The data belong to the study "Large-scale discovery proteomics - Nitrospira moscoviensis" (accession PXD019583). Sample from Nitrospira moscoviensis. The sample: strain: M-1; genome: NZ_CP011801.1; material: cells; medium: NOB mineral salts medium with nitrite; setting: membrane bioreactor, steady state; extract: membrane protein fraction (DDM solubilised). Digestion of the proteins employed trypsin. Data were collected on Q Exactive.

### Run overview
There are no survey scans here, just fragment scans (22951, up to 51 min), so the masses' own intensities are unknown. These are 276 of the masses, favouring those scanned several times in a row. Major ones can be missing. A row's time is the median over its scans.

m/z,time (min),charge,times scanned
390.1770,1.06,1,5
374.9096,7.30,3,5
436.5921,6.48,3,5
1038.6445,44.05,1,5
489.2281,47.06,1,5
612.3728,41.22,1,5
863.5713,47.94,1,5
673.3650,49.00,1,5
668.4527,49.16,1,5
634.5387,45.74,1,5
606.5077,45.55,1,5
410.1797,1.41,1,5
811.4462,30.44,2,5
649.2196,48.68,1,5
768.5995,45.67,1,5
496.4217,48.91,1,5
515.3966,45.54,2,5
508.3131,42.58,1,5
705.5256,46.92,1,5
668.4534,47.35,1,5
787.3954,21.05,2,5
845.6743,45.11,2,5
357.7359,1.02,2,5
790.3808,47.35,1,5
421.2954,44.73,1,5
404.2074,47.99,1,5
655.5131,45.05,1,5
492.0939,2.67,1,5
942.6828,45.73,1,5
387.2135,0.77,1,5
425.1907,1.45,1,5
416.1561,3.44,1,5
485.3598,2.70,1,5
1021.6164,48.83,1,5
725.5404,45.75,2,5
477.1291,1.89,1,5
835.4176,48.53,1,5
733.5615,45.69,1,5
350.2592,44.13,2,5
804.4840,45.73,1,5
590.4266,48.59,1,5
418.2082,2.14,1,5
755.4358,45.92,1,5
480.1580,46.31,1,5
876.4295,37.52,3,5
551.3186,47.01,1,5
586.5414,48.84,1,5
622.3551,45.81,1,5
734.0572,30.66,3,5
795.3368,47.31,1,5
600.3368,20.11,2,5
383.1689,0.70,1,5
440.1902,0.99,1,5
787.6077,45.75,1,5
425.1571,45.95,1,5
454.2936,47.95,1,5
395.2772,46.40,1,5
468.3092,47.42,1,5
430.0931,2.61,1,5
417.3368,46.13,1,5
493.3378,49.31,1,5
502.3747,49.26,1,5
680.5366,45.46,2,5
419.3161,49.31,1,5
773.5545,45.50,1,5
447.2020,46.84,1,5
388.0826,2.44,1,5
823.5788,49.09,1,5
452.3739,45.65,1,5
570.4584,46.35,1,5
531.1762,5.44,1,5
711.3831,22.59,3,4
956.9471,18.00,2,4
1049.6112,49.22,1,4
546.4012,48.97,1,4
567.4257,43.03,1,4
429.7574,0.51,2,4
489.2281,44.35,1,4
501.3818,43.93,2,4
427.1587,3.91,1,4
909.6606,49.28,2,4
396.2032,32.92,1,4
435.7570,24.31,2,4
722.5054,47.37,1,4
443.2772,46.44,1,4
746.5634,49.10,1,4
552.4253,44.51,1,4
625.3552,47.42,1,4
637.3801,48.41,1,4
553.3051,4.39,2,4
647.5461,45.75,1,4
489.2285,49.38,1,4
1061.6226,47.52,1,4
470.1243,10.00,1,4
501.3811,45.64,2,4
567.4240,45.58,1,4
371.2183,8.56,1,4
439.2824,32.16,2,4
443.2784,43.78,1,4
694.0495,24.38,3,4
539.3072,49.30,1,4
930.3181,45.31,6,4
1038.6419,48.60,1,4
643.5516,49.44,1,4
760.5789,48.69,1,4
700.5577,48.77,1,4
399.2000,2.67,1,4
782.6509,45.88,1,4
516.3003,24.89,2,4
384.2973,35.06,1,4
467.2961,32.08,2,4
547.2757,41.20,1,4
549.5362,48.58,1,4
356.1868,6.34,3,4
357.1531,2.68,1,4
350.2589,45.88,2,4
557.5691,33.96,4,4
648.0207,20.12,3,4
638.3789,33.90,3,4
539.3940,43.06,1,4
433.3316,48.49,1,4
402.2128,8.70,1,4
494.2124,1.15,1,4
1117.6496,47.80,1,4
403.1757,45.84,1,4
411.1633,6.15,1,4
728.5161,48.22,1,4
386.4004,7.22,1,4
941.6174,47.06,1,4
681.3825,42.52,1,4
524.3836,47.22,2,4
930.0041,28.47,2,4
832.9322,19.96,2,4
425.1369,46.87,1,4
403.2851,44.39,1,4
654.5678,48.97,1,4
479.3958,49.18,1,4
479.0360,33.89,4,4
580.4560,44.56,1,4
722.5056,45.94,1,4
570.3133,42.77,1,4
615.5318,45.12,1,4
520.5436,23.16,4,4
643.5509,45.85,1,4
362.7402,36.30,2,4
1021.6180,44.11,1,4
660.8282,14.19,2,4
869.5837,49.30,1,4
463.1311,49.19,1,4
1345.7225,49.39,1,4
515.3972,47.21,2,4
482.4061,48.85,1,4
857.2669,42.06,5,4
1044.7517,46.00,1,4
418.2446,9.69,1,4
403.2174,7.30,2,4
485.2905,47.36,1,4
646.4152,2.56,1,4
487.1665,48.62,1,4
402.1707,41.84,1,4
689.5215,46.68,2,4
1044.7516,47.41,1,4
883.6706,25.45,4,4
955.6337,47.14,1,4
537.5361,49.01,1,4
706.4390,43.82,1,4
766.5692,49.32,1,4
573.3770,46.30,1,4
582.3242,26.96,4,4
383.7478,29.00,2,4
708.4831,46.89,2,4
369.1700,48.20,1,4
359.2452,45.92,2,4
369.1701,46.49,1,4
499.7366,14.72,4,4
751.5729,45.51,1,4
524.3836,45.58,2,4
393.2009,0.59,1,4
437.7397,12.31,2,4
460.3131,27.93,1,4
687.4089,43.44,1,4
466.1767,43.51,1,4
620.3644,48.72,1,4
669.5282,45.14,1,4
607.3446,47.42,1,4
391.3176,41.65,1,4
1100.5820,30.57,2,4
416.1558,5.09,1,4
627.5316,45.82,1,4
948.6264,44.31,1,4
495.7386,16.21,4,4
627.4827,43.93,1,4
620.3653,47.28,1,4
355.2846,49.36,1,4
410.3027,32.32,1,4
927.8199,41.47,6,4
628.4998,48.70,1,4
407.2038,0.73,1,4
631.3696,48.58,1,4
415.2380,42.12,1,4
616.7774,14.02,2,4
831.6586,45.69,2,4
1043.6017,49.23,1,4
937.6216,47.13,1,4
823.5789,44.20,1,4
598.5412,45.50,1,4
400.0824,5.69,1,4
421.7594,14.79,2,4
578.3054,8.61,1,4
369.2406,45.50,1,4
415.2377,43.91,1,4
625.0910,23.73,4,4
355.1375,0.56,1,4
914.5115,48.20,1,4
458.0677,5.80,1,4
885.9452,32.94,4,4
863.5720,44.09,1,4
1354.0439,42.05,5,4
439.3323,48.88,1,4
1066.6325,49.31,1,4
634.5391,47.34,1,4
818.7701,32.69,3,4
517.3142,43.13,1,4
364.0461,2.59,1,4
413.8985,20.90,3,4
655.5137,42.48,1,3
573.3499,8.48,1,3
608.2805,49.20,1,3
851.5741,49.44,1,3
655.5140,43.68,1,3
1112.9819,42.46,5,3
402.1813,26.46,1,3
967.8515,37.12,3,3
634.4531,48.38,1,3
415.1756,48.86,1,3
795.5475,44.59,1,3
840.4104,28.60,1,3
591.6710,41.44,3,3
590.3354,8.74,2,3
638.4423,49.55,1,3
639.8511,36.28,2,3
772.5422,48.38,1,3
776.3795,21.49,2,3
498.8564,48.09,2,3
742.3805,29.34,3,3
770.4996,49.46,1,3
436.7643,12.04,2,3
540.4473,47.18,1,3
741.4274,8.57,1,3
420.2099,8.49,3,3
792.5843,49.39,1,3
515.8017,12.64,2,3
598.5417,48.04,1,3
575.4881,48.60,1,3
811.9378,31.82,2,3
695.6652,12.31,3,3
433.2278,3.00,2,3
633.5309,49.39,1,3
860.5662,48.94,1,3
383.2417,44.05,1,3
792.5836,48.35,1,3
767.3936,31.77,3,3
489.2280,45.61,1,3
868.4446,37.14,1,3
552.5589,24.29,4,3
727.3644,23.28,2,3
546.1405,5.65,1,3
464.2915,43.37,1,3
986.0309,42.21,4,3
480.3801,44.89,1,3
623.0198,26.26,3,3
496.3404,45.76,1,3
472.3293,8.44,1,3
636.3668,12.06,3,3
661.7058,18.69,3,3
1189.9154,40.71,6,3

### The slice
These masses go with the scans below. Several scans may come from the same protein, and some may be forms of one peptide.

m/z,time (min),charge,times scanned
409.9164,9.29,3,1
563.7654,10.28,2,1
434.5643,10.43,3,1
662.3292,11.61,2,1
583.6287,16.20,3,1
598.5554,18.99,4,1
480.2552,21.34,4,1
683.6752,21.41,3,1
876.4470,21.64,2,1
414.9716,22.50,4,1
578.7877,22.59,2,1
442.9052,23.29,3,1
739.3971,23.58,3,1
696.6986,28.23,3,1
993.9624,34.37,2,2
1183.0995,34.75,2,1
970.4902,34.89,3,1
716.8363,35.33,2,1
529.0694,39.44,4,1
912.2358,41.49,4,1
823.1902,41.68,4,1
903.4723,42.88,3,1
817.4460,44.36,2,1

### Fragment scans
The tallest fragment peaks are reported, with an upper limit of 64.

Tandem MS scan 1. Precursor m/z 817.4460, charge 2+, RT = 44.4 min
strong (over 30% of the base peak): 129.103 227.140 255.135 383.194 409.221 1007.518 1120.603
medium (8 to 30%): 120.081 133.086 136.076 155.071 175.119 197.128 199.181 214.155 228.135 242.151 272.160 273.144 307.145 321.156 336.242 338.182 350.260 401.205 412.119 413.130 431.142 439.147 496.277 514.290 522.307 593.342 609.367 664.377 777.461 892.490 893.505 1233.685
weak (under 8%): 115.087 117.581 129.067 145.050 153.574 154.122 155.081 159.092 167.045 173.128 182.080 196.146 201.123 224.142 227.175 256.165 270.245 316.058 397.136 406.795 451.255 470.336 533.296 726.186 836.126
Sequences that fit:
#1 ATVELKSEAQMVTVK | 60%
#2 another sequence or form | 40%
Assigned peaks: 383.194 [b_4-18], 1120.603 [y_10], 129.103 [y_1-18], 401.205 [b_4], 496.277 [b_5-18], 1233.685 [y_11], 272.160 [b_3], 514.290 [b_5], 155.081 [b_2-18]

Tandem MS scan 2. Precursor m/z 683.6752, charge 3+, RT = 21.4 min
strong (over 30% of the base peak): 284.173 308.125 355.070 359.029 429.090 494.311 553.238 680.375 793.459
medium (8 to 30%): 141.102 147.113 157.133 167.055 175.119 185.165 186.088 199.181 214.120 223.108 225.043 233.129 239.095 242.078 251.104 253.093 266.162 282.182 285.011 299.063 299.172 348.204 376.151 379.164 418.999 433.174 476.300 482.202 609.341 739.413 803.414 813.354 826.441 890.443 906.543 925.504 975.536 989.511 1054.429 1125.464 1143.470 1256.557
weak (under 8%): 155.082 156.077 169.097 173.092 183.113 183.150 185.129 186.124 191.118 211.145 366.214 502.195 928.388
Sequences that fit:
#1 HDTQAPYDGSALIADPIHK | 99%
Assigned peaks: 553.238 [b_5], 494.311 [y_4], 284.173 [y_2], 680.375 [y_6], 793.459 [y_7], 376.151 [int(PYD)], 266.162 [y_2-18], 1143.470 [b_11], 482.202 [b_4], 253.093 [b_2], 906.543 [y_8], 433.174 [int(PYDG)], 1054.429 [b_10-18], 147.113 [y_1], 348.204 [int(PIH)], 1256.557 [b_12], 813.354 [b_7], 476.300 [y_4-18], 609.341 [y_5], 1125.464 [b_11-18], 928.388 [b_8]
Probable second peptide in the scan: SYGAVSPGDLVM[Oxidation]R, charge 2, m/z 684.34; its peaks: 175.119 [y_1], 251.104 [b_2], 308.125 [b_3], 379.164 [b_4], 803.414 [y_7], 890.443 [y_8], 989.511 [y_9]

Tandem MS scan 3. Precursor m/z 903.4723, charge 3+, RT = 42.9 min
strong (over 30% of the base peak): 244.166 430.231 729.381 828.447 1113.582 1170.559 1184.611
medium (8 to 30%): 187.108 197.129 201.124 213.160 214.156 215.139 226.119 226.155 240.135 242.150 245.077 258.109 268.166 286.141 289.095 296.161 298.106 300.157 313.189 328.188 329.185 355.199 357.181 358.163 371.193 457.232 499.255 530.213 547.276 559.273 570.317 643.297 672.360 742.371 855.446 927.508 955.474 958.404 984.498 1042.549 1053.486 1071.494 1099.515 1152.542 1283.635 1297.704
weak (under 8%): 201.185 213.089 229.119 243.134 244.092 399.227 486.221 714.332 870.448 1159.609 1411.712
Sequences that fit:
#1 LVDELGDLEDAIQLAADVVGIEGEPK | 99%
Assigned peaks: 244.166 [y_2], 729.381 [y_7], 828.447 [y_8], 1113.582 [y_11], 1184.611 [y_12], 1170.559 [b_11], 430.231 [y_4], 242.150 [int(IQ)], 1042.549 [y_10], 559.273 [y_5], 358.163 [int(DEL)], 226.155 [y_2-18], 457.232 [b_4], 1099.515 [b_10], 245.077 [int(DE)], 570.317 [b_5], 213.160 [b_2], 355.199 [y_3-18], 1297.704 [y_13], 258.109 [int(AAD)], 742.371 [b_7], 328.188 [b_3], 313.189 [int(AIQ)], 371.193 [int(LAAD)], 672.360 [y_6], 927.508 [y_9], 1283.635 [b_12], 984.498 [b_9], 300.157 [int(ELG)], 214.156 [int(IQ-28)], 286.141 [int(LGD)], 855.446 [b_8], 1152.542 [b_11-18], 357.181 [int(AADV)], 201.124 [int(DL-28)], 187.108 [y_3(2+)], 215.139 [int(EL-28)], 243.134 [int(EL)], 229.119 [int(DL)], 399.227 [int(LGDL)], 1411.712 [b_13]

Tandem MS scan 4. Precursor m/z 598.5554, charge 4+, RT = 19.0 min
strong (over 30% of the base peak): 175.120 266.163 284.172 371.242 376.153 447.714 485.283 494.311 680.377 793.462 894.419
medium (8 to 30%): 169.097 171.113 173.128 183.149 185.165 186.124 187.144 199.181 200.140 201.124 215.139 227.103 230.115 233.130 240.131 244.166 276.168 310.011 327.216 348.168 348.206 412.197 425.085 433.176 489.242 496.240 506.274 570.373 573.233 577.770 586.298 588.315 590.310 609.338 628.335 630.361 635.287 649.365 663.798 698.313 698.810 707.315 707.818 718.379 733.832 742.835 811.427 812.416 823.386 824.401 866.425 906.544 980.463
Sequences that fit:
#1 GQRHDTQAPYDGSALIADPIHK with an M+1 precursor | 99%
Assigned peaks: 494.311 [y_4], 894.419 [b_8], 284.172 [y_2], 680.377 [y_6], 793.462 [y_7], 266.163 [y_2-18], 447.714 [b_8(2+)], 376.153 [int(PYD)], 698.810 [b_13-17(2+)], 707.818 [b_13(2+) iso1], 823.386 [b_7], 663.798 [b_12(2+)], 698.313 [b_13-18(2+)], 866.425 [a_8], 707.315 [b_13(2+)], 733.832 [b_14-18(2+)], 412.197 [b_7(2+)], 609.338 [y_5], 635.287 [b_11(2+)], 433.176 [int(PYDG)], 348.206 [int(PIH)], 742.835 [b_14(2+)], 169.097 [int(AP)], 348.168 [b_6(2+)], 906.544 [y_8], 240.131 [b_4(2+)], 496.240 [b_9(2+)], 577.770 [b_10(2+)], 230.115 [int(TQ)]

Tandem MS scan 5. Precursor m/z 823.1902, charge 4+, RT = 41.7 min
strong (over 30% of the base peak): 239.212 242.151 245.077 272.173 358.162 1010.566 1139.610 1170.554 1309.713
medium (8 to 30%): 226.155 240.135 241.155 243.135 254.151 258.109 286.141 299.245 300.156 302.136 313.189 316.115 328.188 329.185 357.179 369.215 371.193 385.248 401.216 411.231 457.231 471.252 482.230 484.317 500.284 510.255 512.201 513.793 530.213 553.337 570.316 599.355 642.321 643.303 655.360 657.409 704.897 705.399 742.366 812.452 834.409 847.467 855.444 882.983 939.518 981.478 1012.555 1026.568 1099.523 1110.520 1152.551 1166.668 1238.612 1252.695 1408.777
Sequences that fit:
#1 LVDELGDLEDAIQLAADVVGIEGEPKVVEPR with an M+1 precursor | 98%
Assigned peaks: 272.173 [y_2], 1309.713 [y_12], 1139.610 [y_10], 1010.566 [y_9], 245.077 [int(DE)], 242.151 [int(IQ)], 358.162 [int(DEL)], 1170.554 [b_11], 847.467 [y_16(2+)], 357.179 [int(AADV)], 655.360 [y_12(2+)], 882.983 [y_17(2+)], 258.109 [int(AAD)], 1408.777 [y_13], 570.316 [b_5], 742.366 [b_7], 1099.523 [b_10], 500.284 [y_4], 705.399 [y_13(2+) iso1], 286.141 [int(LGD)], 328.188 [b_3], 704.897 [y_13(2+)], 939.518 [y_18(2+)], 401.216 [y_3], 457.231 [b_4], 1252.695 [y_11], 243.135 [int(EL)], 300.156 [int(ELG)], 855.444 [b_8], 226.155 [int(PK)], 599.355 [y_5], 371.193 [int(LAAD)], 316.115 [int(EDA)], 313.189 [int(AIQ)], 553.337 [int(PKVVE)], 1152.551 [b_11-18]

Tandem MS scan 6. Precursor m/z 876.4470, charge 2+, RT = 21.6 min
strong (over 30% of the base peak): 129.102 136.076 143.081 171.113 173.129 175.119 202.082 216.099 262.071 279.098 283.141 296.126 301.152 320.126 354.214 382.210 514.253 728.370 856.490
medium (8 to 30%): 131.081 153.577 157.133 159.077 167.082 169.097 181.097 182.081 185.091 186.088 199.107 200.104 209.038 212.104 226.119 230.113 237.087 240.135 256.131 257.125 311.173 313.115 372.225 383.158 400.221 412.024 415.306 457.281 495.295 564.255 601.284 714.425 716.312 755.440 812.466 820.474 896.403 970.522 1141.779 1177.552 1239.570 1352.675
Sequences that fit:
#1 AAGTVLNKTPSSLESNY | 99%
Assigned peaks: 136.076 [immonium Y], 202.082 [int(SN)], 283.141 [b_4-18], 382.210 [b_5-18], 856.490 [b_9], 301.152 [b_4], 279.098 [y_2-17], 143.081 [b_2], 296.126 [y_2], 514.253 [int(PSSLE)], 171.113 [int(TP-28)], 212.104 [int(AGT-18)], 495.295 [b_6-18], 182.081 [y_1], 400.221 [b_5], 200.104 [b_3], 181.097 [int(TP-18)], 896.403 [y_8], 131.081 [int(GT-28)], 383.158 [y_3], 372.225 [a_5], 199.107 [int(TP)], 1352.675 [y_12], 230.113 [int(AGT)], 159.077 [int(GT)], 457.281 [int(LNKT)], 755.440 [b_8], 601.284 [int(PSSLES)], 185.091 [int(PS)], 167.082 [int(PS-18)]

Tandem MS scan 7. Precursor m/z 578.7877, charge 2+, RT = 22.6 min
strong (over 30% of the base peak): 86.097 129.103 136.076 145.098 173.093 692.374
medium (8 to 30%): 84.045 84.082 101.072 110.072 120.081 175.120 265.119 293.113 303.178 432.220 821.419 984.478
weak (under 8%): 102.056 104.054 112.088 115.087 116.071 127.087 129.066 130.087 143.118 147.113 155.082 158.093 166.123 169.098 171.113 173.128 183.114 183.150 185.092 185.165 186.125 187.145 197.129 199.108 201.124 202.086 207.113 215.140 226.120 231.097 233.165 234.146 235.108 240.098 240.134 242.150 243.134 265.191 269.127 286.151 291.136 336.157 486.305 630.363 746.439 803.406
Sequences that fit:
#1 TAYELFEQR | 99%
Assigned peaks: 136.076 [immonium Y], 86.097 [immonium L/I], 145.098 [a_2], 692.374 [y_5], 173.093 [b_2], 175.120 [y_1], 303.178 [y_2], 120.081 [immonium F], 101.072 [immonium Q], 821.419 [y_6], 984.478 [y_7], 293.113 [int(YE)], 265.119 [int(YE-28)], 84.045 [immonium E-18], 432.220 [y_3], 207.113 [int(AY-28)], 102.056 [immonium E], 158.093 [y_1-17], 286.151 [y_2-17], 336.157 [b_3], 803.406 [y_6-18], 235.108 [int(AY)], 215.140 [int(EL-28)], 112.088 [immonium R-17], 155.082 [b_2-18], 243.134 [int(EL)]

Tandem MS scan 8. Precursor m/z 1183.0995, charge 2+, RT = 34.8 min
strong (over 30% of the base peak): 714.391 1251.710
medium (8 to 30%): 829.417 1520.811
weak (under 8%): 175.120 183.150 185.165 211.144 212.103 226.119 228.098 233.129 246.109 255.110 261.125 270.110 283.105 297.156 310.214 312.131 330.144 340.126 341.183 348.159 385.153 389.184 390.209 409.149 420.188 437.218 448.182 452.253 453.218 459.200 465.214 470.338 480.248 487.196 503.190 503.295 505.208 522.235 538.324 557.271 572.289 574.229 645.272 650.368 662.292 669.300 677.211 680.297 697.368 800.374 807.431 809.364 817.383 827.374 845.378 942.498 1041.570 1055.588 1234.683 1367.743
Sequences that fit: no peptide assigned

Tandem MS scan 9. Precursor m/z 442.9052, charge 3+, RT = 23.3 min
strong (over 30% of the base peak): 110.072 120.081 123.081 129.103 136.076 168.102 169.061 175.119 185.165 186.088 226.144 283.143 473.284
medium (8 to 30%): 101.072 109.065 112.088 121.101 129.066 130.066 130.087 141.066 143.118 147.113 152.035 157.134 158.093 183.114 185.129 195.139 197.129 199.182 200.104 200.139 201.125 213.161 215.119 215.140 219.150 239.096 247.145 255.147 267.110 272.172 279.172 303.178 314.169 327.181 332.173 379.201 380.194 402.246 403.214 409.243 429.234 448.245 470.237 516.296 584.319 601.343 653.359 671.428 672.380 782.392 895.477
Sequences that fit:
#1 GQFVIEHIMPR | 99%
Assigned peaks: 120.081 [immonium F], 175.119 [y_1], 110.072 [immonium H], 169.061 [b_2-17], 186.088 [b_2], 101.072 [immonium Q], 516.296 [y_4], 653.359 [y_5], 403.214 [y_3], 895.477 [y_7], 327.181 [y_5(2+)], 782.392 [y_6], 272.172 [y_2], 380.194 [int(IEH)], 112.088 [immonium R-17], 255.147 [y_2-17], 158.093 [a_2], 448.245 [y_7(2+)]

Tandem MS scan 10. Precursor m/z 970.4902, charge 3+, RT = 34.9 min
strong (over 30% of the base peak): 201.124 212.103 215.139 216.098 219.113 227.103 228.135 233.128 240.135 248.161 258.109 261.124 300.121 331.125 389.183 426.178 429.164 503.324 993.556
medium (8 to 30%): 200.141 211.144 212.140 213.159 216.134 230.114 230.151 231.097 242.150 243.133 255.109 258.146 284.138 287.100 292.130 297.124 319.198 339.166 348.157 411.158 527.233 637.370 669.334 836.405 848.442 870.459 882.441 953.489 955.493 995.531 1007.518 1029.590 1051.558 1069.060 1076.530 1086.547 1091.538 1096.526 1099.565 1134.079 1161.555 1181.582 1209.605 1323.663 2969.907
Sequences that fit: unassigned

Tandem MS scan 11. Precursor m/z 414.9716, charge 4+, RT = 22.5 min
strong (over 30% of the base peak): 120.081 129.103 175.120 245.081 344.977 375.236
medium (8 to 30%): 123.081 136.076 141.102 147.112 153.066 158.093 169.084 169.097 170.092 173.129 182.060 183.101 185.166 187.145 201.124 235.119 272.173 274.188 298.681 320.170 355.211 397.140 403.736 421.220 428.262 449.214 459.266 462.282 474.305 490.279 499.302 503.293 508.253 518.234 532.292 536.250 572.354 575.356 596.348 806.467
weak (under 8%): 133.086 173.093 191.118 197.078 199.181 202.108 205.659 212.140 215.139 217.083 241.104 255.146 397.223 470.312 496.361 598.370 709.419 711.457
Sequences that fit:
#1 RYESPAFPHLNLGR | 99%
Assigned peaks: 120.081 [immonium F], 175.120 [y_1], 449.214 [b_3], 572.354 [y_5], 536.250 [b_4], 355.211 [y_6(2+)], 136.076 [immonium Y], 403.736 [y_7(2+)], 806.467 [y_7], 320.170 [b_2], 459.266 [y_4], 158.093 [y_1-17], 421.220 [a_3], 518.234 [b_4-18], 508.253 [a_4], 709.419 [y_6]

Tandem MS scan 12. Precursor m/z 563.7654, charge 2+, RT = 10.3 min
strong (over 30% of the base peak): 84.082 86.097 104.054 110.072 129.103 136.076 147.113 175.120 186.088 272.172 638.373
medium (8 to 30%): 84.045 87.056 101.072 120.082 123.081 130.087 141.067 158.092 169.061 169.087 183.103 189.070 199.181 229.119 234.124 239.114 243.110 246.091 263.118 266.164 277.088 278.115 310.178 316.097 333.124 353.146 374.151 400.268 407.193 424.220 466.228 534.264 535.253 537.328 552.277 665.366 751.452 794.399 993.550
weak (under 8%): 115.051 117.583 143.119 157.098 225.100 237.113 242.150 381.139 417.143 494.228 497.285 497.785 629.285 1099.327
Sequences that fit:
#1 ANM[Oxidation]EIQNYK | 99%
Assigned peaks: 129.103 [y_1-18], 86.097 [immonium L/I], 84.082 [immonium K-17], 186.088 [b_2], 136.076 [immonium Y], 104.054 [immonium M], 147.113 [y_1], 130.087 [y_1-17], 535.253 [y_4-17], 665.366 [y_5], 169.061 [b_2-17], 101.072 [immonium Q], 310.178 [y_2], 424.220 [y_3], 552.277 [y_4], 84.045 [immonium E-18], 316.097 [b_3-17], 794.399 [y_6], 87.056 [immonium N], 158.092 [a_2], 534.264 [y_4-18], 333.124 [b_3], 407.193 [y_3-17]

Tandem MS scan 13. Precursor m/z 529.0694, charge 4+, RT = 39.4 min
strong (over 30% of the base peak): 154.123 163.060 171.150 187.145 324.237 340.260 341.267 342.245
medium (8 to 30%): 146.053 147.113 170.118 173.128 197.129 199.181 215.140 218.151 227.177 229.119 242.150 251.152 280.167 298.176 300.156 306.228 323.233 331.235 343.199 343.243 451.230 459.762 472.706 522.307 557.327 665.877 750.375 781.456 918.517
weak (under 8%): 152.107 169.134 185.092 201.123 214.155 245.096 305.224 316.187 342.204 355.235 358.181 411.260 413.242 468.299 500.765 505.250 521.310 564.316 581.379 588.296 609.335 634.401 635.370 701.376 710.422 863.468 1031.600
Sequences that fit:
#1 LTTLQLLLDALHAELHLAK | 90%
Assigned peaks: 187.145 [a_2], 340.260 [int(LLL)], 298.176 [b_3-18], 918.517 [y_8], 781.456 [y_7], 218.151 [y_2], 197.129 [b_2-18], 300.156 [int(LDA)], 215.140 [b_2], 665.877 [y_12(2+)], 147.113 [y_1], 331.235 [y_3], 459.762 [y_8(2+)], 557.327 [b_5], 343.199 [int(TLQ)], 451.230 [int(LHAE)], 609.335 [y_11(2+)], 355.235 [int(LQL)], 411.260 [b_4-18], 468.299 [y_4], 413.242 [int(LLDA)], 710.422 [y_6], 581.379 [y_5], 1031.600 [y_9], 316.187 [b_3], 342.204 [int(LLD)], 201.123 [y_2-17]

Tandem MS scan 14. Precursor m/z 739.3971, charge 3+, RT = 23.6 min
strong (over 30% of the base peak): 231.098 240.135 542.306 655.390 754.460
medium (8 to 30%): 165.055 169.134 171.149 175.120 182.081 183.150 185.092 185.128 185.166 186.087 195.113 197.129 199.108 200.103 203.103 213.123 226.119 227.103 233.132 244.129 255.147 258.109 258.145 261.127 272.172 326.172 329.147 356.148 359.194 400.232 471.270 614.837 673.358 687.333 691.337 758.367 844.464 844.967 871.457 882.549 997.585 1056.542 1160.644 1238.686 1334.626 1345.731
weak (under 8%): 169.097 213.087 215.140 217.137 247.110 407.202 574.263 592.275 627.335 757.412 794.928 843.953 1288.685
Sequences that fit:
#1 KETAQEAIGQYDKVLAAQPR | 99%
Assigned peaks: 655.390 [y_6], 754.460 [y_7], 542.306 [y_5], 240.135 [b_2-18], 231.098 [int(ET)], 1345.731 [y_12], 882.549 [y_8], 175.120 [y_1], 255.147 [y_2-17], 272.172 [y_2], 471.270 [y_4], 997.585 [y_9], 258.145 [b_2], 758.367 [b_7], 244.129 [int(DK)], 226.119 [int(QP)], 1160.644 [y_10], 203.103 [int(ET-28)], 329.147 [int(AQE)], 871.457 [b_8], 687.333 [b_6], 400.232 [y_3], 1056.542 [b_10], 359.194 [b_3], 185.128 [int(AI)], 673.358 [y_12(2+)], 186.087 [int(GQ)], 258.109 [int(QE)], 200.103 [int(AQ)], 1334.626 [b_12], 213.087 [int(ET-18)]

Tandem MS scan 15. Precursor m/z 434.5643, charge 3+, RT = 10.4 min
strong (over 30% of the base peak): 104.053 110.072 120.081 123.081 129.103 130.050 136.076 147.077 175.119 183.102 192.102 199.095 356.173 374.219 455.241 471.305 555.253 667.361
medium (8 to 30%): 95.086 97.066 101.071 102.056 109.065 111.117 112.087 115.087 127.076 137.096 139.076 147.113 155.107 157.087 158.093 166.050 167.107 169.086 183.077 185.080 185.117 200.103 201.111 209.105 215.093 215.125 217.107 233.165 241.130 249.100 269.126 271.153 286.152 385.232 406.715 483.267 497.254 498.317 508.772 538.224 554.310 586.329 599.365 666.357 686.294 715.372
Sequences that fit:
#1 REPGDMTALRR | 99%
Assigned peaks: 175.119 [y_1], 183.102 [b_3-18(2+)], 555.253 [b_5], 374.219 [y_6(2+)], 104.053 [immonium M], 112.087 [immonium R-17], 498.317 [y_4-17], 286.152 [b_2], 102.056 [immonium E], 508.772 [y_9(2+)], 158.093 [y_1-17], 599.365 [y_5-17], 269.126 [b_2-17], 686.294 [b_6], 538.224 [b_5-17]

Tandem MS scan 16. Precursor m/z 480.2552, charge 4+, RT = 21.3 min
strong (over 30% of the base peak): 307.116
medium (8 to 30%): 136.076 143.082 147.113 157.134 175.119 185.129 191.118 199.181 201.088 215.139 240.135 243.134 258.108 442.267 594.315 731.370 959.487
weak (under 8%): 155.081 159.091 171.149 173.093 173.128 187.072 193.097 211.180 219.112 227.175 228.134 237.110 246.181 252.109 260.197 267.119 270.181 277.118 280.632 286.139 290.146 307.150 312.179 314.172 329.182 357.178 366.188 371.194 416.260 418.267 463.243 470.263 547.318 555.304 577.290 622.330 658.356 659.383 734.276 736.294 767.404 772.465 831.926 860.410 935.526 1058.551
Sequences that fit:
#1 AAIEAFEKVVEHNPAHR | 99%
Assigned peaks: 175.119 [y_1], 594.315 [y_5], 143.082 [b_2], 731.370 [y_6], 959.487 [y_8], 314.172 [int(AIE)], 860.410 [y_7], 366.188 [y_6(2+)], 767.404 [y_13(2+)], 1058.551 [y_9], 312.179 [y_2], 463.243 [y_4-17], 658.356 [y_11(2+)], 577.290 [y_5-17], 831.926 [y_14(2+)]

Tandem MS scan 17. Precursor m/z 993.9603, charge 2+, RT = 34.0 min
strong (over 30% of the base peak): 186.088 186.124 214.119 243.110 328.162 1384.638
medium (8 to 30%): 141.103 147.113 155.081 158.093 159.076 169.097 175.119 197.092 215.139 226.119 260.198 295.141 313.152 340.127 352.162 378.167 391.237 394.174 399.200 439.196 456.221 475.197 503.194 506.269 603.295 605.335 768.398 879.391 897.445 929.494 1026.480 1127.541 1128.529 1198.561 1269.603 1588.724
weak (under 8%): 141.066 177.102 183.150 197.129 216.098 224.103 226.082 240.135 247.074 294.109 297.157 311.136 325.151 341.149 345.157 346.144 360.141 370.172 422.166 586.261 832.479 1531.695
Sequences that fit: unassigned
A peptide near this m/z would explain some peaks: NVNAGFNAATEEYVDMIK, charge 2, m/z 993.47; its peaks: 147.113 [y_1], 214.119 [b_2], 260.198 [y_2], 328.162 [b_3], 391.237 [y_3], 399.200 [b_4], 456.221 [b_5], 605.335 [y_5], 768.398 [y_6], 897.445 [y_7], 1026.480 [y_8], 1198.561 [y_10], 1269.603 [y_11]

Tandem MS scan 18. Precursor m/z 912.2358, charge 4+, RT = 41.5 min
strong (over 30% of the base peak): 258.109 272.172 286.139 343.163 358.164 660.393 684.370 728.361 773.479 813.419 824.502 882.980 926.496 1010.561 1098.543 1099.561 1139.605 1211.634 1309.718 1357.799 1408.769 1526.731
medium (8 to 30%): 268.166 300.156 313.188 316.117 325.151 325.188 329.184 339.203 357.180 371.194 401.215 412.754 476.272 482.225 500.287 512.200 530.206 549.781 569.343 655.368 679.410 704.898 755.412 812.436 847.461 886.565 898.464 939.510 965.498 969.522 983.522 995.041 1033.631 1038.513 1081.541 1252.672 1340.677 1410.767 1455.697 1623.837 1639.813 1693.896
Sequences that fit:
#1 EARLVDELGDLEDAIQLAADVVGIEGEPKVVEPR with an M+1 precursor | 98%
Assigned peaks: 272.172 [y_2], 1098.543 [b_10], 1309.718 [y_12], 824.502 [y_7], 1139.605 [y_10], 1010.561 [y_9], 1526.731 [b_14], 1408.769 [y_13], 286.139 [int(LGD)], 882.980 [y_17(2+)], 684.370 [b_6], 926.496 [b_8], 813.419 [b_7], 358.164 [int(DEL)], 258.109 [int(AAD)], 728.361 [b_13(2+)], 1211.634 [b_11], 357.180 [int(AADV)], 655.368 [y_12(2+)], 1455.697 [b_13], 847.461 [y_16(2+)], 939.510 [y_18(2+)], 1639.813 [b_15], 313.188 [int(AIQ)], 704.898 [y_13(2+)], 569.343 [b_5], 300.156 [int(ELG)], 549.781 [b_10(2+)], 401.215 [y_3], 995.041 [y_19-17(2+)], 1340.677 [b_12], 1252.672 [y_11], 412.754 [y_7(2+)], 371.194 [int(LAAD)], 983.522 [b_9], 500.287 [y_4], 1693.896 [y_16], 316.117 [int(EDA)], 965.498 [b_9-18]

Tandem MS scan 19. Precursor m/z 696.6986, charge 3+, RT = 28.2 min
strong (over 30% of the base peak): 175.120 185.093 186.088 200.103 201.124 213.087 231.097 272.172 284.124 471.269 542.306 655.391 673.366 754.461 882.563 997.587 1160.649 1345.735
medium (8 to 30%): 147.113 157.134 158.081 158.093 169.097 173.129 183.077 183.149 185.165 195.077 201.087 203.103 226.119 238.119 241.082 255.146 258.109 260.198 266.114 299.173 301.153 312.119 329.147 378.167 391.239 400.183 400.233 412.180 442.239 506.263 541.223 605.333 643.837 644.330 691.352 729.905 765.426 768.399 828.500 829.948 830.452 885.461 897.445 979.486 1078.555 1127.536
Compared with scan 14, this peptide measures about 128.10 Da lighter. The peaks in common include that scan's y_5, y_6, y_7, y_8, y_9, y_10, y_12 and y_12(2+). Shifted by that mass: scan 14's b_3 to 231.097 (b_2 here).
Sequences that fit:
#1 ETAQEAIGQYDKVLAAQPR | 99%
Assigned peaks: 655.391 [y_6], 542.306 [y_5], 754.461 [y_7], 213.087 [b_2-18], 200.103 [int(AQ)], 186.088 [int(GQ)], 175.120 [y_1], 1160.649 [y_10], 272.172 [y_2], 471.269 [y_4], 997.587 [y_9], 1345.735 [y_12], 284.124 [b_3-18], 673.366 [y_12(2+)], 231.097 [b_2], 882.563 [y_8], 329.147 [int(AQE)], 203.103 [a_2], 258.109 [int(QE)], 255.146 [y_2-17], 506.263 [int(YDKV)], 765.426 [y_14(2+)], 226.119 [int(QP)], 301.153 [int(TAQ)], 541.223 [b_5-18], 201.087 [int(EA)], 830.452 [y_15(2+) iso1], 729.905 [y_13(2+)], 412.180 [b_4-18], 183.077 [int(EA-18)], 299.173 [int(IGQ)], 829.948 [y_15(2+)], 885.461 [y_16-17(2+)], 400.233 [y_3], 400.183 [int(AQEA)], 158.093 [y_1-17]

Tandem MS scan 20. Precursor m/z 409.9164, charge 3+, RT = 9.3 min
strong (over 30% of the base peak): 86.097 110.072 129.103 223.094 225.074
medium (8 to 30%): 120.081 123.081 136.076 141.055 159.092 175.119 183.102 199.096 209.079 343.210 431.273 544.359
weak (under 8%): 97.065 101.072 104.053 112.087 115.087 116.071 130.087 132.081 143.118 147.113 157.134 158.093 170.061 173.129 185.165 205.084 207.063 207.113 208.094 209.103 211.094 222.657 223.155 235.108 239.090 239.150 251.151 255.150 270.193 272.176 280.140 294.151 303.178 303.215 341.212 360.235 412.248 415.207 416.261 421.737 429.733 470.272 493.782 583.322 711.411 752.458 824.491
Sequences that fit:
#1 LKYAAHLAGRK | 99%
Assigned peaks: 129.103 [y_1-18], 86.097 [immonium L/I], 110.072 [immonium H], 136.076 [immonium Y], 431.273 [y_4], 544.359 [y_5], 343.210 [y_3-17], 493.782 [y_9(2+)], 147.113 [y_1], 130.087 [y_1-17], 341.212 [y_6(2+)], 112.087 [immonium R-17], 412.248 [y_8(2+)], 752.458 [y_7], 303.215 [y_2], 360.235 [y_3], 280.140 [int(AAH)]

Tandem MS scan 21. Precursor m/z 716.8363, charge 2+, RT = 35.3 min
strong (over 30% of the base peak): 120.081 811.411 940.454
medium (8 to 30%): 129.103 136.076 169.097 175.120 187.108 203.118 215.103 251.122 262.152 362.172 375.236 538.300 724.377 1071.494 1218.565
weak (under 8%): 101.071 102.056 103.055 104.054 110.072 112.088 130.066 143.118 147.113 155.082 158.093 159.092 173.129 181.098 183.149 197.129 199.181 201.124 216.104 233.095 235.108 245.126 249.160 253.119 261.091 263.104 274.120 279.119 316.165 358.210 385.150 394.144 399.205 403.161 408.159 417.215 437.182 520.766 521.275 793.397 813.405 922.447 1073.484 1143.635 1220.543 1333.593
Sequences that fit:
#1 VDFMESWYLSR | 99%
Assigned peaks: 120.081 [immonium F], 940.454 [y_7], 811.411 [y_6], 215.103 [b_2], 136.076 [immonium Y], 175.120 [y_1], 251.122 [int(FM-28)], 1071.494 [y_8], 187.108 [a_2], 362.172 [b_3], 538.300 [y_4], 724.377 [y_5], 262.152 [y_2], 375.236 [y_3], 1218.565 [y_9], 261.091 [int(ME)], 235.108 [int(DF-28)], 263.104 [int(DF)], 922.447 [y_7-18], 159.092 [immonium W], 279.119 [int(FM)], 1333.593 [y_10], 104.054 [immonium M], 245.126 [y_2-17], 274.120 [int(SW)], 521.275 [y_4-17], 173.129 [int(LS-28)], 158.093 [y_1-17], 437.182 [int(SWY)], 201.124 [int(LS)], 358.210 [y_3-17], 112.088 [immonium R-17], 394.144 [int(DFM)], 793.397 [y_6-18], 403.161 [int(ESW)], 385.150 [int(ESW-18)], 216.104 [b_2 iso1], 102.056 [immonium E], 233.095 [int(ME-28)], 408.159 [int(FME)]

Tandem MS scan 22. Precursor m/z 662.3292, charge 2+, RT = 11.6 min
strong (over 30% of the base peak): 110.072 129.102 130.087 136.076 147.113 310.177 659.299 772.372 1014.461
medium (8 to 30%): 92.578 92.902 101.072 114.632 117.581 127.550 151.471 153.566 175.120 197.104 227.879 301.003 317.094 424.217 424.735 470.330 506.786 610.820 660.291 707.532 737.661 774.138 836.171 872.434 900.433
Compared with scan 12, the neutral mass is about 197.13 Da heavier. Recurring here: scan 12's y_1, y_2 and y_3.
Sequences that fit:
#1 GRANMEIQNYK | 99%
Assigned peaks: 136.076 [immonium Y], 129.102 [y_1-18], 659.299 [b_6], 147.113 [y_1], 1014.461 [b_9], 772.372 [b_7], 310.177 [y_2], 130.087 [y_1-17], 900.433 [b_8], 101.072 [immonium Q], 872.434 [a_8], 424.217 [y_3], 197.104 [b_2-17]

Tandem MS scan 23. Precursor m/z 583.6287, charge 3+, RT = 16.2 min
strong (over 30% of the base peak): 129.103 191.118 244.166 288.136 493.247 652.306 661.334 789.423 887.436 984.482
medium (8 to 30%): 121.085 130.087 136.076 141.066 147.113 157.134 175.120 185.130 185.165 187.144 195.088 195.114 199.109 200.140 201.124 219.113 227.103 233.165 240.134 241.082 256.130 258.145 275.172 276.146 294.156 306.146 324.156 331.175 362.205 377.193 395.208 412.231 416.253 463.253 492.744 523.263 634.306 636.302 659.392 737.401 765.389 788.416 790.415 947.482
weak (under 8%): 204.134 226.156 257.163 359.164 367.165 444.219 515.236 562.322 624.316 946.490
Sequences that fit:
#1 HGVTQELPPEPASMQK | 99%
Assigned peaks: 129.103 [y_1-18], 652.306 [b_6], 661.334 [y_6], 984.482 [y_9], 493.247 [y_4], 887.436 [y_8], 147.113 [y_1], 765.389 [b_7], 492.744 [y_9(2+)], 523.263 [b_5], 195.088 [b_2], 324.156 [int(PPE)], 294.156 [b_3], 377.193 [b_4-18], 395.208 [b_4], 130.087 [y_1-17], 306.146 [int(PPE-18)], 258.145 [y_2-17], 737.401 [a_7], 275.172 [y_2], 256.130 [int(PAS)], 331.175 [y_6(2+)], 276.146 [b_3-18], 444.219 [y_8(2+)], 624.316 [a_6], 257.163 [y_2-18]

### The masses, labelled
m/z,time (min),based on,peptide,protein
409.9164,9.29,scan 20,LKYAAHLAGRK,Uncharacterized protein (A0A0K2G9A6)
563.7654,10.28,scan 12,ANM[Oxidation]EIQNYK,Uncharacterized protein (A0A0K2G9A6)
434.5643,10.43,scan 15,REPGDMTALRR,Uncharacterized protein (A0A0K2G9A6)
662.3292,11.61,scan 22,GRANMEIQNYK,Uncharacterized protein (A0A0K2G9A6)
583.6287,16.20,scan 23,HGVTQELPPEPASMQK,DUF2934 domain-containing protein (A0A0K2GEJ1)
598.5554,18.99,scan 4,GQRHDTQAPYDGSALIADPIHK with an M+1 precursor,HD/PDEase domain-containing protein (A0A0K2GH56)
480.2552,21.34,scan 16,AAIEAFEKVVEHNPAHR,Uncharacterized protein (A0A0K2G9A6)
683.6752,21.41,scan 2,HDTQAPYDGSALIADPIHK,HD/PDEase domain-containing protein (A0A0K2GH56)
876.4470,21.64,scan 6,AAGTVLNKTPSSLESNY,HD/PDEase domain-containing protein (A0A0K2GH56)
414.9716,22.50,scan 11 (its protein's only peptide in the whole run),RYESPAFPHLNLGR,Tetratricopeptide repeat protein (A0A0K2G8W4) (rests on one peptide)
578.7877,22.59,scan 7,TAYELFEQR,DUF2934 domain-containing protein (A0A0K2GEJ1)
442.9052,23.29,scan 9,GQFVIEHIMPR,DUF262 domain-containing protein (A0A0K2GFJ8)
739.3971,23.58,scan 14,KETAQEAIGQYDKVLAAQPR,Uncharacterized protein (A0A0K2G9A6)
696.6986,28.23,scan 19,ETAQEAIGQYDKVLAAQPR,Uncharacterized protein (A0A0K2G9A6)
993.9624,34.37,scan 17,unassigned,-
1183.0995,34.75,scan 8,unassigned,-
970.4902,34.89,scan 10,unassigned,-
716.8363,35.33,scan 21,VDFMESWYLSR,Uncharacterized protein (A0A0K2G9A6)
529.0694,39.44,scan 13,LTTLQLLLDALHAELHLAK,DUF262 domain-containing protein (A0A0K2GFJ8)
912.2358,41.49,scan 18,EARLVDELGDLEDAIQLAADVVGIEGEPKVVEPR with an M+1 precursor,"Putative Peptidase S49, signal peptide peptidase SppA (A0A0K2G741)"
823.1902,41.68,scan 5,LVDELGDLEDAIQLAADVVGIEGEPKVVEPR with an M+1 precursor,"Putative Peptidase S49, signal peptide peptidase SppA (A0A0K2G741)"
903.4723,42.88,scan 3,LVDELGDLEDAIQLAADVVGIEGEPK,"Putative Peptidase S49, signal peptide peptidase SppA (A0A0K2G741)"
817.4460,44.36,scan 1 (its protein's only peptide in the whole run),ATVELKSEAQMVTVK (uncertain),"Molybdopterin synthase catalytic subunit (A0A0K2GA93), if the peptide is right (rests on one peptide)"

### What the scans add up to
- Scans 2, 4 and 6: 3 peptides of HD/PDEase domain-containing protein (NITMOv2_3545, A0A0K2GH56). These scans cover residues 2-23 and 456-472 of its 472 residues.
- Scans 3, 5 and 18: 3 peptides of Putative Peptidase S49, signal peptide peptidase SppA (NITMOv2_0360, A0A0K2G741). These scans cover residues 233-266 of its 300 residues.
- Scans 7 and 23: 2 peptides of DUF2934 domain-containing protein (NITMOv2_2963, A0A0K2GEJ1). These scans cover residues 13-28 and 40-48 of its 75 residues.
- Scans 9 and 13: 2 peptides of DUF262 domain-containing protein (NITMOv2_3340, A0A0K2GFJ8). These scans cover residues 89-107 and 500-510 of its 731 residues.
- Scans 12, 14, 15, 16, 19, 20, 21 and 22: 8 peptides of Uncharacterized protein (NITMOv2_1002, A0A0K2G9A6). These scans cover residues 24-62, 136-165 and 199-209 of its 526 residues.